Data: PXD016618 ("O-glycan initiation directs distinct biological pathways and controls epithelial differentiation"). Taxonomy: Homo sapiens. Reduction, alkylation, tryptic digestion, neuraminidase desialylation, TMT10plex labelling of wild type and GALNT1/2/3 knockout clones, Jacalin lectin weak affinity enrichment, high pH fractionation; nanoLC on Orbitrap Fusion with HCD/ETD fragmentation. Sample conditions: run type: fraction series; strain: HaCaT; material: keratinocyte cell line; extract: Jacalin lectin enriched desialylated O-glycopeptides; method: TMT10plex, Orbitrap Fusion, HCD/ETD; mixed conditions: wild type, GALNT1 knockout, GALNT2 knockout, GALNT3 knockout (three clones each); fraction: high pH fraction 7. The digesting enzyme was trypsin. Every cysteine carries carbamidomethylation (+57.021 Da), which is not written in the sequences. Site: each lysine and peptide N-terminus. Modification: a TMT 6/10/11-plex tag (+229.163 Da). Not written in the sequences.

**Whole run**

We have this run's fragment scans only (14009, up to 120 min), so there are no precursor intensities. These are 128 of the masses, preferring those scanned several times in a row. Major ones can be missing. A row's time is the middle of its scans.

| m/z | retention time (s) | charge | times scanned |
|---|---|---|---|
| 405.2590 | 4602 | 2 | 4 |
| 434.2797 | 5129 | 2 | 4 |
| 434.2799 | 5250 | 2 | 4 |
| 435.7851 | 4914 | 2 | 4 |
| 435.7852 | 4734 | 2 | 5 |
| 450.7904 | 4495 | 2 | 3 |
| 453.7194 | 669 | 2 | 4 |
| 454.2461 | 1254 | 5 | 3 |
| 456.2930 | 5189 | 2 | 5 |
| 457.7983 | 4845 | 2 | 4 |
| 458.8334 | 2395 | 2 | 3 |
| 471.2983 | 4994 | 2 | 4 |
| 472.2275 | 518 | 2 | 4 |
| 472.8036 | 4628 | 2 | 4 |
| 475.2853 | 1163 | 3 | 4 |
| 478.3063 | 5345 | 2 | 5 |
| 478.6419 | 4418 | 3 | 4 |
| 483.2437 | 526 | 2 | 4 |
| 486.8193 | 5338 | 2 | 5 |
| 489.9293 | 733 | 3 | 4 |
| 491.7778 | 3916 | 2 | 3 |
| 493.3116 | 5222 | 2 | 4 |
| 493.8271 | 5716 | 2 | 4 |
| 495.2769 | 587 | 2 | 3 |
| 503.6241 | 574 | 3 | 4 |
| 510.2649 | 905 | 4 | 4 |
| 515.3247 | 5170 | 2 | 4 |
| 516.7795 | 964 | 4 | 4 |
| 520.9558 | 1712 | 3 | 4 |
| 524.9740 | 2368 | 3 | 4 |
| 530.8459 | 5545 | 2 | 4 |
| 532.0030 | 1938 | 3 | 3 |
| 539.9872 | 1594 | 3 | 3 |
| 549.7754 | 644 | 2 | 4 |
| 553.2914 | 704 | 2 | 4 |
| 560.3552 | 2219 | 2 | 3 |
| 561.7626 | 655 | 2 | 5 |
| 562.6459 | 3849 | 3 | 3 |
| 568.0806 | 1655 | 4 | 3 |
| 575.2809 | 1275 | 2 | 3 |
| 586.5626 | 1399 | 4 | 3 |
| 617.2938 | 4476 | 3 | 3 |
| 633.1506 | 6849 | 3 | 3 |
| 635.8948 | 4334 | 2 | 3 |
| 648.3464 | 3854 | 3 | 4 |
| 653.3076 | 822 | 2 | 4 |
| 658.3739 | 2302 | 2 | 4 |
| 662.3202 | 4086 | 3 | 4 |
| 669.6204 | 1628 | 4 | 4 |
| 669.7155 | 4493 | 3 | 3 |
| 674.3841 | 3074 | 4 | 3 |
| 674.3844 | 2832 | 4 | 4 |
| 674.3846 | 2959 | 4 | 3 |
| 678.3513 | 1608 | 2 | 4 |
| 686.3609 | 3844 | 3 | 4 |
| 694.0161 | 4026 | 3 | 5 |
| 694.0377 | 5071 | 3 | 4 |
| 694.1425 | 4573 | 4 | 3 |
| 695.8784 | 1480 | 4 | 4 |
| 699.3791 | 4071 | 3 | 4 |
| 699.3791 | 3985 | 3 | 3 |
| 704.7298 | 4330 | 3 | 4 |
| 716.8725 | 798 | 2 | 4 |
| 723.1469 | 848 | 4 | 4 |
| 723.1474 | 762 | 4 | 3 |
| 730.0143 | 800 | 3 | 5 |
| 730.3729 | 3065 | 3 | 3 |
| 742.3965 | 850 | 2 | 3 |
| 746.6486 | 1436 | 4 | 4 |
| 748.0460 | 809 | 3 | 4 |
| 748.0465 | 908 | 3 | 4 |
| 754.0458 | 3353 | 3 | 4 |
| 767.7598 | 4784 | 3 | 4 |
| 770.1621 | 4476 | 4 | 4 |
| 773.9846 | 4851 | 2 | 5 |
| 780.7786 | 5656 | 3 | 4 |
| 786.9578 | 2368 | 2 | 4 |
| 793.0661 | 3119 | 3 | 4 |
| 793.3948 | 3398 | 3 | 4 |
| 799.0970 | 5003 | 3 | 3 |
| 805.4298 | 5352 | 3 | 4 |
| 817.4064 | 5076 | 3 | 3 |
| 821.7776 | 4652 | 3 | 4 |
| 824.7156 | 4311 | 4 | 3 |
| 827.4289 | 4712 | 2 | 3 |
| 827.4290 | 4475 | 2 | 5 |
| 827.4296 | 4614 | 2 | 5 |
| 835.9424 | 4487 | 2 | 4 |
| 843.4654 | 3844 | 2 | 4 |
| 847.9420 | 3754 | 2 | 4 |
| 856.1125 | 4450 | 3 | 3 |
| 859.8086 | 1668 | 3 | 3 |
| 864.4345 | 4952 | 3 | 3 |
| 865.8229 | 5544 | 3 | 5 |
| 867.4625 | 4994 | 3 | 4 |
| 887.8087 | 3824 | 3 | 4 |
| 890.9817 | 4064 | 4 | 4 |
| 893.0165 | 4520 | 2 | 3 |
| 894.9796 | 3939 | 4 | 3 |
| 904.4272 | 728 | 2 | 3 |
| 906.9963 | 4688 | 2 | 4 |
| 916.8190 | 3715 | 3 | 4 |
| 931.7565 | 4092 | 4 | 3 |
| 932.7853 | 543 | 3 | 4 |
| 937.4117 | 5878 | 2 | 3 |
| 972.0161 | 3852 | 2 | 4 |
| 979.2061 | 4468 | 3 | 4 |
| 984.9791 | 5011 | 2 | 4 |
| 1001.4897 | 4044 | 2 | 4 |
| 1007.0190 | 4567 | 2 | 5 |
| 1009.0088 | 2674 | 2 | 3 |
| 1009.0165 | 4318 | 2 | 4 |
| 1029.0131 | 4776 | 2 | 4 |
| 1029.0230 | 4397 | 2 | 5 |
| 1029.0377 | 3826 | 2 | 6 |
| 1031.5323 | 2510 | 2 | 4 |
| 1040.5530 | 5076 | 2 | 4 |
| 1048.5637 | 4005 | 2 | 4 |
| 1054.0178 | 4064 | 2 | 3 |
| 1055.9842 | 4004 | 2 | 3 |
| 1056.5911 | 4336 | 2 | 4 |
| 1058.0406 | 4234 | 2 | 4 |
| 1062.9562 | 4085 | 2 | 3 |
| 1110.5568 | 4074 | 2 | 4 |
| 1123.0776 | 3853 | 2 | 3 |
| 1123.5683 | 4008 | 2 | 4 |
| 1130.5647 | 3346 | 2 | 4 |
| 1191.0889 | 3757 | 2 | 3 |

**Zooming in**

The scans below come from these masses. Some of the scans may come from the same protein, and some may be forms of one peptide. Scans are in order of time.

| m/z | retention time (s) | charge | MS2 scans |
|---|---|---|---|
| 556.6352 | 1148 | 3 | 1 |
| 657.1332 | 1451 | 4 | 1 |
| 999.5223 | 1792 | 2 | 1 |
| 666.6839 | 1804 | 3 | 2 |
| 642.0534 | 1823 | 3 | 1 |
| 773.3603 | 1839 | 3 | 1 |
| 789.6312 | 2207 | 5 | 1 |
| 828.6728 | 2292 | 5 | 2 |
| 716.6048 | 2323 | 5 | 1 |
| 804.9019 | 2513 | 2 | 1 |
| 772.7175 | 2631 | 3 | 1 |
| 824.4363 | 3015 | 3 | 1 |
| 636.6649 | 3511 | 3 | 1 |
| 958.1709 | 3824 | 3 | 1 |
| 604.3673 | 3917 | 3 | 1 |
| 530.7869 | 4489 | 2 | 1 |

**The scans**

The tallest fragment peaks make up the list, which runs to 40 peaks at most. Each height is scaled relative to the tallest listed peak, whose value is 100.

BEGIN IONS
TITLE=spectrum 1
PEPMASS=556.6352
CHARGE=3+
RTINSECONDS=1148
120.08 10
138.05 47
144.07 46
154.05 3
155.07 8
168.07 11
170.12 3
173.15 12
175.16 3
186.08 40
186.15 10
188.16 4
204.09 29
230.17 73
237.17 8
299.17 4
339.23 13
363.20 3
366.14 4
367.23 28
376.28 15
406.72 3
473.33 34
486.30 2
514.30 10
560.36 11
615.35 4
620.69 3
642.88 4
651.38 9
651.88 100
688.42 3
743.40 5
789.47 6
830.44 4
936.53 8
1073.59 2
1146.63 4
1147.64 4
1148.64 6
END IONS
Fragment annotation: 376.28 = y1; 473.33 = y2; 237.17 = y2^2; 560.36 = y3; 688.42 = y4; 789.47 = y5; 936.53 = y6; 367.23 = b1; 514.30 = b2; 615.35 = b3; 743.40 = b4; 830.44 = b5; 299.17 = b3-H2O^2; 363.20 = b4-H2O^2; 406.72 = b5-H2O^2; 339.23 = a1; 486.30 = a2; 138.05 = oxonium HexNAc fragment; 144.07 = oxonium HexNAc fragment; 168.07 = oxonium HexNAc-2H2O; 186.08 = oxonium HexNAc-H2O; 204.09 = oxonium HexNAc; 366.14 = oxonium HexHexNAc; 651.88 = Y0^2; 120.08 = F immonium; 230.17 = intact tag
Best match: HFTQSPK, carrying O-linked sugar of composition HexNAc1Hex1 (+365.132 Da) at an undetermined site
Estimated probability: 90%

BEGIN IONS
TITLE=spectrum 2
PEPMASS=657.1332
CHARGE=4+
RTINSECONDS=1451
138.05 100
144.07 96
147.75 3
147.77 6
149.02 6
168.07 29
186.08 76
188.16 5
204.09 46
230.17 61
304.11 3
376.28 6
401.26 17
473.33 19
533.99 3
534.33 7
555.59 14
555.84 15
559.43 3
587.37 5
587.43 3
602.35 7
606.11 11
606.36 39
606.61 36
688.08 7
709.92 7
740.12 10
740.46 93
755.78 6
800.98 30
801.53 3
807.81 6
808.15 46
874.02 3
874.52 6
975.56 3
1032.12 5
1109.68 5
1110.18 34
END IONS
Fragment annotation: no ion series assigned
Best match: none found

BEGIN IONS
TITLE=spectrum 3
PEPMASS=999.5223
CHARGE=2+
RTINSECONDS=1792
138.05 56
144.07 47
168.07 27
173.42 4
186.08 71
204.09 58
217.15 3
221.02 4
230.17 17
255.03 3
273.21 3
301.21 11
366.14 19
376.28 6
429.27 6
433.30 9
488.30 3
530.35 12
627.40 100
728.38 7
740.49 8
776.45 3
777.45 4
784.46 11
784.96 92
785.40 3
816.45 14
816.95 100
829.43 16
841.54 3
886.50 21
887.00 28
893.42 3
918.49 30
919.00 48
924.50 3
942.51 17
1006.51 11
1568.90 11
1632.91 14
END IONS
Fragment annotation: 376.28 = y1; 433.30 = y2; 530.35 = y3; 627.40 = y4; 740.49 = y5; 841.54 = y6; 301.21 = b1; 429.27 = b2; 893.42 = b6; 1006.51 = b7; 728.38 = b5-CH4SO; 829.43 = b6-CH4SO; 942.51 = b7-CH4SO; 273.21 = a1; 488.30 = a3; 138.05 = oxonium HexNAc fragment; 144.07 = oxonium HexNAc fragment; 168.07 = oxonium HexNAc-2H2O; 186.08 = oxonium HexNAc-H2O; 204.09 = oxonium HexNAc; 366.14 = oxonium HexHexNAc; 816.95 = Y0^2; 918.49 = Y1^2; 1632.91 = Y0; 230.17 = intact tag; 919.00 = Y1^2 M+1
Best match: AQSM(ox)ETLPPGK and O-linked sugar of composition HexNAc1Hex1 (+365.132 Da), position not fixed by the fragments
Estimated probability: 90%

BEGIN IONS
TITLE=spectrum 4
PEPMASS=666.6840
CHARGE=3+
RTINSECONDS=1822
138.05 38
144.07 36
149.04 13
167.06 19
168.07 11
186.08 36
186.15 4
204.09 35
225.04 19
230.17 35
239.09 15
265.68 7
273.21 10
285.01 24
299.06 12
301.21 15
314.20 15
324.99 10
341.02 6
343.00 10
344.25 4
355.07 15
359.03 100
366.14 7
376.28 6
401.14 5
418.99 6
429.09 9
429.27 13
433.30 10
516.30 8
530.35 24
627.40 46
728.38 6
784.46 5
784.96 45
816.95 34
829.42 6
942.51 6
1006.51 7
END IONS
Fragment annotation: 376.28 = y1; 433.30 = y2; 530.35 = y3; 265.68 = y3^2; 627.40 = y4; 314.20 = y4^2; 301.21 = b1; 429.27 = b2; 516.30 = b3; 1006.51 = b7; 728.38 = b5-CH4SO; 829.42 = b6-CH4SO; 942.51 = b7-CH4SO; 273.21 = a1; 138.05 = oxonium HexNAc fragment; 144.07 = oxonium HexNAc fragment; 168.07 = oxonium HexNAc-2H2O; 186.08 = oxonium HexNAc-H2O; 204.09 = oxonium HexNAc; 366.14 = oxonium HexHexNAc; 816.95 = Y0^2; 230.17 = intact tag
Best match: AQSM(ox)ETLPPGK plus O-linked sugar of composition HexNAc1Hex1 (+365.132 Da), site not determined
Estimated probability: 90%

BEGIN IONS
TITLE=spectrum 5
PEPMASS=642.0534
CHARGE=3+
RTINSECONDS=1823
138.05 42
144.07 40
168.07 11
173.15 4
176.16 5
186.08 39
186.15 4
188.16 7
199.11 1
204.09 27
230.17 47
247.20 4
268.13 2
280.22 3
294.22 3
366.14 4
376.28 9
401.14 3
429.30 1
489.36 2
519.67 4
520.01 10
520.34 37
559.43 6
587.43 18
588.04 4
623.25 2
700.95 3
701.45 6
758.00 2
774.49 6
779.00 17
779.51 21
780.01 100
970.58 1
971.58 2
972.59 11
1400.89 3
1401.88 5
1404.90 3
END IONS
Fragment annotation: 376.28 = y1; 489.36 = y2; 774.49 = y5; 972.59 = y7; 587.43 = b1; 294.22 = b1^2; 559.43 = a1; 138.05 = oxonium HexNAc fragment; 144.07 = oxonium HexNAc fragment; 168.07 = oxonium HexNAc-2H2O; 186.08 = oxonium HexNAc-H2O; 204.09 = oxonium HexNAc; 366.14 = oxonium HexHexNAc; 520.34 = Y0^3; 588.04 = Y1^3; 780.01 = Y0^2; 199.11 = internal PT; 230.17 = intact tag
Best match: KPTPSTLK with O-linked sugar of composition HexNAc1Hex1 (+365.132 Da); the site is not settled
Estimated probability: 90%

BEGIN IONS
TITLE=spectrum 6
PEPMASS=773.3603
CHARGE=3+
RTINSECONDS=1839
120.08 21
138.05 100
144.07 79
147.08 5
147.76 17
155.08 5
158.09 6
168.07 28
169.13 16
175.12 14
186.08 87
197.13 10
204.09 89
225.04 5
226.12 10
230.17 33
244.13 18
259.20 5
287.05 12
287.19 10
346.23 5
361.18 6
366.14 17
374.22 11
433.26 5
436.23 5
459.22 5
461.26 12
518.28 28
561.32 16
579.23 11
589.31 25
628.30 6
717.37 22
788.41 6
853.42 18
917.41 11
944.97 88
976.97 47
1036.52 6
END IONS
Fragment annotation: 175.12 = y1; 917.41 = y8; 287.19 = b1; 374.22 = b2; 461.26 = b3; 518.28 = b4; 589.31 = b5; 717.37 = b6; 788.41 = b7; 1036.52 = b9; 158.09 = y1-NH3; 628.30 = y6-CH4SO; 853.42 = y8-CH4SO; 259.20 = a1; 346.23 = a2; 433.26 = a3; 561.32 = a5; 138.05 = oxonium HexNAc fragment; 144.07 = oxonium HexNAc fragment; 168.07 = oxonium HexNAc-2H2O; 186.08 = oxonium HexNAc-H2O; 204.09 = oxonium HexNAc; 366.14 = oxonium HexHexNAc; 976.97 = Y0^2; 155.08 = internal GP; 226.12 = internal PQ; 120.08 = F immonium; 230.17 = intact tag
Best match: GSSGAQATFPQGPSM(ox)ER, carrying O-linked sugar of composition HexNAc1Hex1 (+365.132 Da) at an undetermined site
Estimated probability: 90%

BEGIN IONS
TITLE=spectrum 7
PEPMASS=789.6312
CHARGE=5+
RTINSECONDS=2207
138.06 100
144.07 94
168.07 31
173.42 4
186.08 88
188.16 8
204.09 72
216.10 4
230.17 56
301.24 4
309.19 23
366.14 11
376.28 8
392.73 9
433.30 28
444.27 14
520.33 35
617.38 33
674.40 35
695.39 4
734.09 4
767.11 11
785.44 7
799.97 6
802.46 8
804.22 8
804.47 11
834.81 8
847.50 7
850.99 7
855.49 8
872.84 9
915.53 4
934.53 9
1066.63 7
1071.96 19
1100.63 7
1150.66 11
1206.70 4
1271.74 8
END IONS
Fragment annotation: 376.28 = y1; 433.30 = y2; 520.33 = y3; 617.38 = y4; 309.19 = y4^2; 674.40 = y5; 802.46 = y6; 444.27 = b2; 695.39 = b11^2; 1100.63 = b17^2; 734.09 = b17^3; 767.11 = b18^3; 1206.70 = b19^2; 847.50 = b20^3; 785.44 = y6-NH3; 392.73 = y6-H2O^2; 301.24 = a1; 138.06 = oxonium HexNAc fragment; 144.07 = oxonium HexNAc fragment; 168.07 = oxonium HexNAc-2H2O; 186.08 = oxonium HexNAc-H2O; 204.09 = oxonium HexNAc; 366.14 = oxonium HexHexNAc; 804.22 = Y0^4; 1071.96 = Y0^3; 216.10 = internal GGT; 230.17 = intact tag; 804.47 = Y0^4 M+1
Best match: VDGGGTSAASKPKSTPAVIQGPSGK with O-linked sugar of composition HexNAc2Hex2 (+730.264 Da) (unlocalised)
Estimated probability: 90%

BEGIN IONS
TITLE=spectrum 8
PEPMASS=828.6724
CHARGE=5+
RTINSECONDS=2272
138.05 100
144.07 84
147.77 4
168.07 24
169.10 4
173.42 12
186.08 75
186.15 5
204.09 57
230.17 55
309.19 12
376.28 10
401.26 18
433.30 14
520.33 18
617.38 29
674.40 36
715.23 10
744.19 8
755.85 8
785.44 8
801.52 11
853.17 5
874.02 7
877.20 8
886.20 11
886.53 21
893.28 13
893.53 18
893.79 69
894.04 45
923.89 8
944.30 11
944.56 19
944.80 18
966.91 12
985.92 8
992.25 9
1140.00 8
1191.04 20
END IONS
Fragment annotation: 376.28 = y1; 433.30 = y2; 520.33 = y3; 617.38 = y4; 309.19 = y4^2; 674.40 = y5; 801.52 = b3; 401.26 = b3^2; 874.02 = b12^2; 853.17 = b18^3; 886.20 = b19^3; 923.89 = b20^3; 785.44 = y6-NH3; 138.05 = oxonium HexNAc fragment; 144.07 = oxonium HexNAc fragment; 168.07 = oxonium HexNAc-2H2O; 186.08 = oxonium HexNAc-H2O; 204.09 = oxonium HexNAc; 893.53 = Y0^4; 944.30 = Y1^4; 1191.04 = Y0^3; 169.10 = internal PA; 230.17 = intact tag; 886.53 = b19^3 M+1; 893.79 = Y0^4 M+1; 894.04 = Y0^4 M+2; 944.56 = Y1^4 M+1; 944.80 = Y1^4 M+2
Best match: KVDGGGTSAASKPKSTPAVIQGPSGK and O-linked sugar of composition HexNAc2Hex1 (+568.212 Da), position not fixed by the fragments
Estimated probability: 90%

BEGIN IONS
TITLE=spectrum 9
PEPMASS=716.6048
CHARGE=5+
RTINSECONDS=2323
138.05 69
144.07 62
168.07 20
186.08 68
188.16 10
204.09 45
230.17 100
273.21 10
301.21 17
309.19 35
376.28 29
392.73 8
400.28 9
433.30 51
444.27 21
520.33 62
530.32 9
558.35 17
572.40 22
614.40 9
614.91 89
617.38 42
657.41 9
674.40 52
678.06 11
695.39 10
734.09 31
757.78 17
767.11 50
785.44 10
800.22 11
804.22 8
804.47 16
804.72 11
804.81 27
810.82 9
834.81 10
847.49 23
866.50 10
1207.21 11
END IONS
Fragment annotation: 376.28 = y1; 433.30 = y2; 520.33 = y3; 617.38 = y4; 309.19 = y4^2; 674.40 = y5; 444.27 = b2; 695.39 = b11^2; 678.06 = b15^3; 734.09 = b17^3; 767.11 = b18^3; 804.81 = b19^3; 847.49 = b20^3; 866.50 = b21^3; 785.44 = y6-NH3; 392.73 = y6-H2O^2; 138.05 = oxonium HexNAc fragment; 144.07 = oxonium HexNAc fragment; 168.07 = oxonium HexNAc-2H2O; 186.08 = oxonium HexNAc-H2O; 204.09 = oxonium HexNAc; 804.22 = Y0^4; 230.17 = intact tag; 804.47 = Y0^4 M+1; 804.72 = Y0^4 M+2
Best match: VDGGGTSAASKPKSTPAVIQGPSGK and O-linked sugar of composition HexNAc1Hex1 (+365.132 Da), position not fixed by the fragments
Estimated probability: 90%

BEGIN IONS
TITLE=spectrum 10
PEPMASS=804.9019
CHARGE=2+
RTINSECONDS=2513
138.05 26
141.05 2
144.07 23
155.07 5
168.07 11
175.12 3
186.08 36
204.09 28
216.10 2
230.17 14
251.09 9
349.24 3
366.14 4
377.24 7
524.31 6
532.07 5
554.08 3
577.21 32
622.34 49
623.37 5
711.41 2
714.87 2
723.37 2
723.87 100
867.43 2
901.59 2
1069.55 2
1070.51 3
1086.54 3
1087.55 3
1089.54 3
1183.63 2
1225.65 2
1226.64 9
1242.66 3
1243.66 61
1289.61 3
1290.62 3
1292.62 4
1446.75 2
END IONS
Fragment annotation: 175.12 = y1; 867.43 = y8; 377.24 = b1; 524.31 = b2; 623.37 = b3; 1069.55 = b8; 349.24 = a1; 138.05 = oxonium HexNAc fragment; 144.07 = oxonium HexNAc fragment; 168.07 = oxonium HexNAc-2H2O; 186.08 = oxonium HexNAc-H2O; 204.09 = oxonium HexNAc; 366.14 = oxonium HexHexNAc; 622.34 = Y0^2; 723.87 = Y1^2; 1243.66 = Y0; 1446.75 = Y1; 216.10 = internal SQ; 230.17 = intact tag
Best match: FFVSSSQGR + O-linked sugar of composition HexNAc1Hex1 (+365.132 Da) (site open)
Estimated probability: 90%

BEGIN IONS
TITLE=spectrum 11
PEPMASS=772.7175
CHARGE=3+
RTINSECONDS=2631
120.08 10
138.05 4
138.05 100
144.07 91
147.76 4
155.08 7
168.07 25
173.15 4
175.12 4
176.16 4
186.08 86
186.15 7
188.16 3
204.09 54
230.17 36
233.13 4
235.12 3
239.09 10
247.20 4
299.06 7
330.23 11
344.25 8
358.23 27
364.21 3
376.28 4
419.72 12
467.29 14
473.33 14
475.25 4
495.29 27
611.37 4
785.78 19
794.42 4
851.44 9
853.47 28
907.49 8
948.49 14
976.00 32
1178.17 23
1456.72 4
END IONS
Fragment annotation: 175.12 = y1; 794.42 = y8; 851.44 = y9; 948.49 = y10; 1456.72 = y14; 358.23 = b1; 495.29 = b2; 419.72 = b5-H2O^2; 330.23 = a1; 467.29 = a2; 138.05 = oxonium HexNAc fragment; 144.07 = oxonium HexNAc fragment; 168.07 = oxonium HexNAc-2H2O; 186.08 = oxonium HexNAc-H2O; 204.09 = oxonium HexNAc; 976.00 = Y0^2; 155.08 = internal PG; 235.12 = internal HP; 120.08 = F immonium; 230.17 = intact tag
Best match: QHPYTFPGGSGTVFAR + O-linked sugar of composition HexNAc1Hex1 (+365.132 Da) (site open)
Estimated probability: 90%

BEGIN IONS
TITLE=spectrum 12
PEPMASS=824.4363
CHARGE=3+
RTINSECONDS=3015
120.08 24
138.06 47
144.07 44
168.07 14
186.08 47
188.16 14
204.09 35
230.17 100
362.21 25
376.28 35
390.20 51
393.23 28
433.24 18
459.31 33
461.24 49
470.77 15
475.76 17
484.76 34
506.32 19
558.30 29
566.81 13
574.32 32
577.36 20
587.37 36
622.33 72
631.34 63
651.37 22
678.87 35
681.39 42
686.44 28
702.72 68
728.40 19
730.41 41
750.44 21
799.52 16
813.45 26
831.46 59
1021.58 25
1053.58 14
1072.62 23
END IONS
Fragment annotation: 376.28 = y1; 651.37 = y3; 750.44 = y4; 390.20 = b1; 461.24 = b2; 574.32 = b3; 631.34 = b4; 730.41 = b5; 831.46 = b6; 484.76 = b7^2; 558.30 = b8^2; 622.33 = b9^2; 678.87 = b10^2; 728.40 = b11^2; 459.31 = y2-CH4SO; 587.37 = y3-CH4SO; 686.44 = y4-CH4SO; 799.52 = y5-CH4SO; 813.45 = b6-H2O; 475.76 = b7-H2O^2; 362.21 = a1; 433.24 = a2; 138.06 = oxonium HexNAc fragment; 144.07 = oxonium HexNAc fragment; 168.07 = oxonium HexNAc-2H2O; 186.08 = oxonium HexNAc-H2O; 204.09 = oxonium HexNAc; 702.72 = Y0^3; 1053.58 = Y0^2; 120.08 = F immonium; 230.17 = intact tag
Best match: CAIGVT(O-HexNAc1Hex1)HFQLVQM(ox)K
Estimated probability: 90%

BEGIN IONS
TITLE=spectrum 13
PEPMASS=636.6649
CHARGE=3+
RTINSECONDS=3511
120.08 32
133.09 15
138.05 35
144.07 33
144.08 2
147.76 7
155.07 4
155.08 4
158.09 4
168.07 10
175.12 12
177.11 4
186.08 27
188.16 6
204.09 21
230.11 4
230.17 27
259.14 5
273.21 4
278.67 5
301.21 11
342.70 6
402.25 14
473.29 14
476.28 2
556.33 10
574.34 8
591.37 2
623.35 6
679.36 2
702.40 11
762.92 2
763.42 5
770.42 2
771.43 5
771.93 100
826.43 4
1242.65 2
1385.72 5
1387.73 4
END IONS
Fragment annotation: 175.12 = y1; 476.28 = y4; 623.35 = y5; 770.42 = y6; 1242.65 = y11; 301.21 = b1; 402.25 = b2; 473.29 = b3; 574.34 = b4; 702.40 = b5; 158.09 = y1-NH3; 259.14 = y2-NH3; 556.33 = b4-H2O; 273.21 = a1; 138.05 = oxonium HexNAc fragment; 144.07 = oxonium HexNAc fragment; 168.07 = oxonium HexNAc-2H2O; 186.08 = oxonium HexNAc-H2O; 204.09 = oxonium HexNAc; 771.93 = Y0^2; 230.11 = internal TQ; 120.08 = F immonium; 230.17 = intact tag
Best match: ATATQAFFSITR with O-linked sugar of composition HexNAc1Hex1 (+365.132 Da) (unlocalised)
Estimated probability: 90%

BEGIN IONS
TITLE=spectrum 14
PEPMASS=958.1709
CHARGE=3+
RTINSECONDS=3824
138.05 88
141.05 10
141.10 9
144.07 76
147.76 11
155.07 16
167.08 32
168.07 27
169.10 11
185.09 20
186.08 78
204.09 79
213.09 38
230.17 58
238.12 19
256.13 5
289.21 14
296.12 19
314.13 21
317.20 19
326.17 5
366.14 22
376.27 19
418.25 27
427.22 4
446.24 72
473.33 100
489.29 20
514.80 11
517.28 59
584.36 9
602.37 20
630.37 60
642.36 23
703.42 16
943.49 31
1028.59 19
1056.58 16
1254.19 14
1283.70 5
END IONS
Fragment annotation: 376.27 = y1; 473.33 = y2; 602.37 = y3; 703.42 = y4; 1028.59 = y7; 514.80 = y7^2; 1283.70 = y10; 642.36 = y10^2; 317.20 = b1; 446.24 = b2; 517.28 = b3; 630.37 = b4; 943.49 = b7; 1056.58 = b8; 584.36 = y3-H2O; 289.21 = a1; 418.25 = a2; 489.29 = a3; 138.05 = oxonium HexNAc fragment; 144.07 = oxonium HexNAc fragment; 168.07 = oxonium HexNAc-2H2O; 186.08 = oxonium HexNAc-H2O; 204.09 = oxonium HexNAc; 366.14 = oxonium HexHexNAc; 1254.19 = Y0^2; 141.10 = internal PA-CO; 167.08 = internal PS-H2O; 169.10 = internal PA; 185.09 = internal PS; 213.09 = internal PD; 238.12 = internal APS-H2O; 256.13 = internal APS; 296.12 = internal PTD-H2O; 314.13 = internal PTD; 326.17 = internal DLP; 427.22 = internal LPTD; 230.17 = intact tag
Best match: SEALPTDLPAPSAPDLTEPK with O-linked sugar of composition HexNAc1Hex1 (+365.132 Da); the site is not settled
Estimated probability: 90%

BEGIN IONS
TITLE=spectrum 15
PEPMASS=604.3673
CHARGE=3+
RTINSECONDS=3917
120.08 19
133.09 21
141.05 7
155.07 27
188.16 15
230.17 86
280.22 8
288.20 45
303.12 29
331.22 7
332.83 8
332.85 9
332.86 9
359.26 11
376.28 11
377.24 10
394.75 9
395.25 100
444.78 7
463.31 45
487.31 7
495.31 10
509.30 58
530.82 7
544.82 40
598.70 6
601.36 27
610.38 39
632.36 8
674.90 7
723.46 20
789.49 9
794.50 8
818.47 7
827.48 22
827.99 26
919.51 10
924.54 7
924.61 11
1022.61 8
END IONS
Fragment annotation: 376.28 = y1; 463.31 = y2; 610.38 = y3; 723.46 = y4; 794.50 = y5; 1022.61 = y7; 789.49 = b3; 395.25 = b3^2; 444.78 = b4^2; 509.30 = b5^2; 544.82 = b6^2; 601.36 = b7^2; 674.90 = b8^2; 598.70 = precursor-NH3^3; 120.08 = F immonium; 230.17 = intact tag
Best match: KSDVEAIFSK
Estimated probability: 99%

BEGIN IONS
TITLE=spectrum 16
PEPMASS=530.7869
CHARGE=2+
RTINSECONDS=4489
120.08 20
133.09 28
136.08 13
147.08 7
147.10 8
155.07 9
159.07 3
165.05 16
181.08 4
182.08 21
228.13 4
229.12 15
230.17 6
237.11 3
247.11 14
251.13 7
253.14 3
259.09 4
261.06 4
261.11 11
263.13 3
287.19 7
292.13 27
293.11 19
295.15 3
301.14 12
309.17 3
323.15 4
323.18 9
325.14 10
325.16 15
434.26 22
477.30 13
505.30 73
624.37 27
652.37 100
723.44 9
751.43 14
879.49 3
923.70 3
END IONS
Fragment annotation: 182.08 = y1; 287.19 = b1; 434.26 = b2; 505.30 = b3; 652.37 = b4; 751.43 = b5; 879.49 = b6; 292.13 = y2-H2O; 293.11 = y2-NH3; 477.30 = a3; 624.37 = a4; 723.44 = a5; 228.13 = internal VQ; 120.08 = F immonium; 136.08 = Y immonium; 230.17 = intact tag
Best match: GFAFVQY
Estimated probability: 99%

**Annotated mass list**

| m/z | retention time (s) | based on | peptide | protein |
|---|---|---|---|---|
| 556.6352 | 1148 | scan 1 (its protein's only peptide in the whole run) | HFTQSPK with O-linked sugar of composition HexNAc1Hex1 (+365.132 Da) (unlocalised) | CCDC80 (rests on one peptide) |
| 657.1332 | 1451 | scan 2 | unknown | - |
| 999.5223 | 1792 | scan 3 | AQSM(ox)ETLPPGK + O-linked sugar of composition HexNAc1Hex1 (+365.132 Da) (site open) | GALNT2 |
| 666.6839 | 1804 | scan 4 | AQSM(ox)ETLPPGK and O-linked sugar of composition HexNAc1Hex1 (+365.132 Da), position not fixed by the fragments | GALNT2 |
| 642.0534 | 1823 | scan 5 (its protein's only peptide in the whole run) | KPTPSTLK with O-linked sugar of composition HexNAc1Hex1 (+365.132 Da) (unlocalised) | COL4A1 (rests on one peptide) |
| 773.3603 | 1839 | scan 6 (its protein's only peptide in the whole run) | GSSGAQATFPQGPSM(ox)ER with O-linked sugar of composition HexNAc1Hex1 (+365.132 Da); the site is not settled | SPINT1 (rests on one peptide) |
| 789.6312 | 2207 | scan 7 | VDGGGTSAASKPKSTPAVIQGPSGK + O-linked sugar of composition HexNAc2Hex2 (+730.264 Da) (site open) | GPR108 |
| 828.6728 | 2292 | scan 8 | KVDGGGTSAASKPKSTPAVIQGPSGK, carrying O-linked sugar of composition HexNAc2Hex1 (+568.212 Da) at an undetermined site | GPR108 |
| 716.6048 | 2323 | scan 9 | VDGGGTSAASKPKSTPAVIQGPSGK, carrying O-linked sugar of composition HexNAc1Hex1 (+365.132 Da) at an undetermined site | GPR108 |
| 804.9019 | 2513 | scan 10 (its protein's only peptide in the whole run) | FFVSSSQGR + O-linked sugar of composition HexNAc1Hex1 (+365.132 Da) (site open) | BSG (rests on one peptide) |
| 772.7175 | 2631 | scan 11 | QHPYTFPGGSGTVFAR with O-linked sugar of composition HexNAc1Hex1 (+365.132 Da); the site is not settled | GALNT2 |
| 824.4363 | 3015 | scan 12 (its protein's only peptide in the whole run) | CAIGVT(O-HexNAc1Hex1)HFQLVQM(ox)K | GLG1 (rests on one peptide) |
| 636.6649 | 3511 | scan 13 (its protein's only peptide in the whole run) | ATATQAFFSITR with O-linked sugar of composition HexNAc1Hex1 (+365.132 Da); the site is not settled | ENTPD6 (rests on one peptide) |
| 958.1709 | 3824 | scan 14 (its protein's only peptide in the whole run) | SEALPTDLPAPSAPDLTEPK and O-linked sugar of composition HexNAc1Hex1 (+365.132 Da), position not fixed by the fragments | PRKCSH (rests on one peptide) |
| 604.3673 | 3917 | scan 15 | KSDVEAIFSK | HNRNPC (or a close relative) |
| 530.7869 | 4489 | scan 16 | GFAFVQY | HNRNPC (or a close relative) |

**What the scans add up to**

- Scans 3, 4 and 11: 2 peptides of Polypeptide N-acetylgalactosaminyltransferase 2 (GALNT2, Q10471). These scans cover residues 65-75 and 364-379 of its 571 residues.
- Scans 7, 8 and 9: 2 peptides of Protein GPR108 (GPR108, Q9NPR9). These scans cover residues 163-188 of its 543 residues.
- Scans 15 and 16: 2 peptides of Heterogeneous nuclear ribonucleoproteins C1/C2 (HNRNPC, P07910). These scans cover residues 30-39 and 51-57 of its 306 residues. Each could also come from a close relative.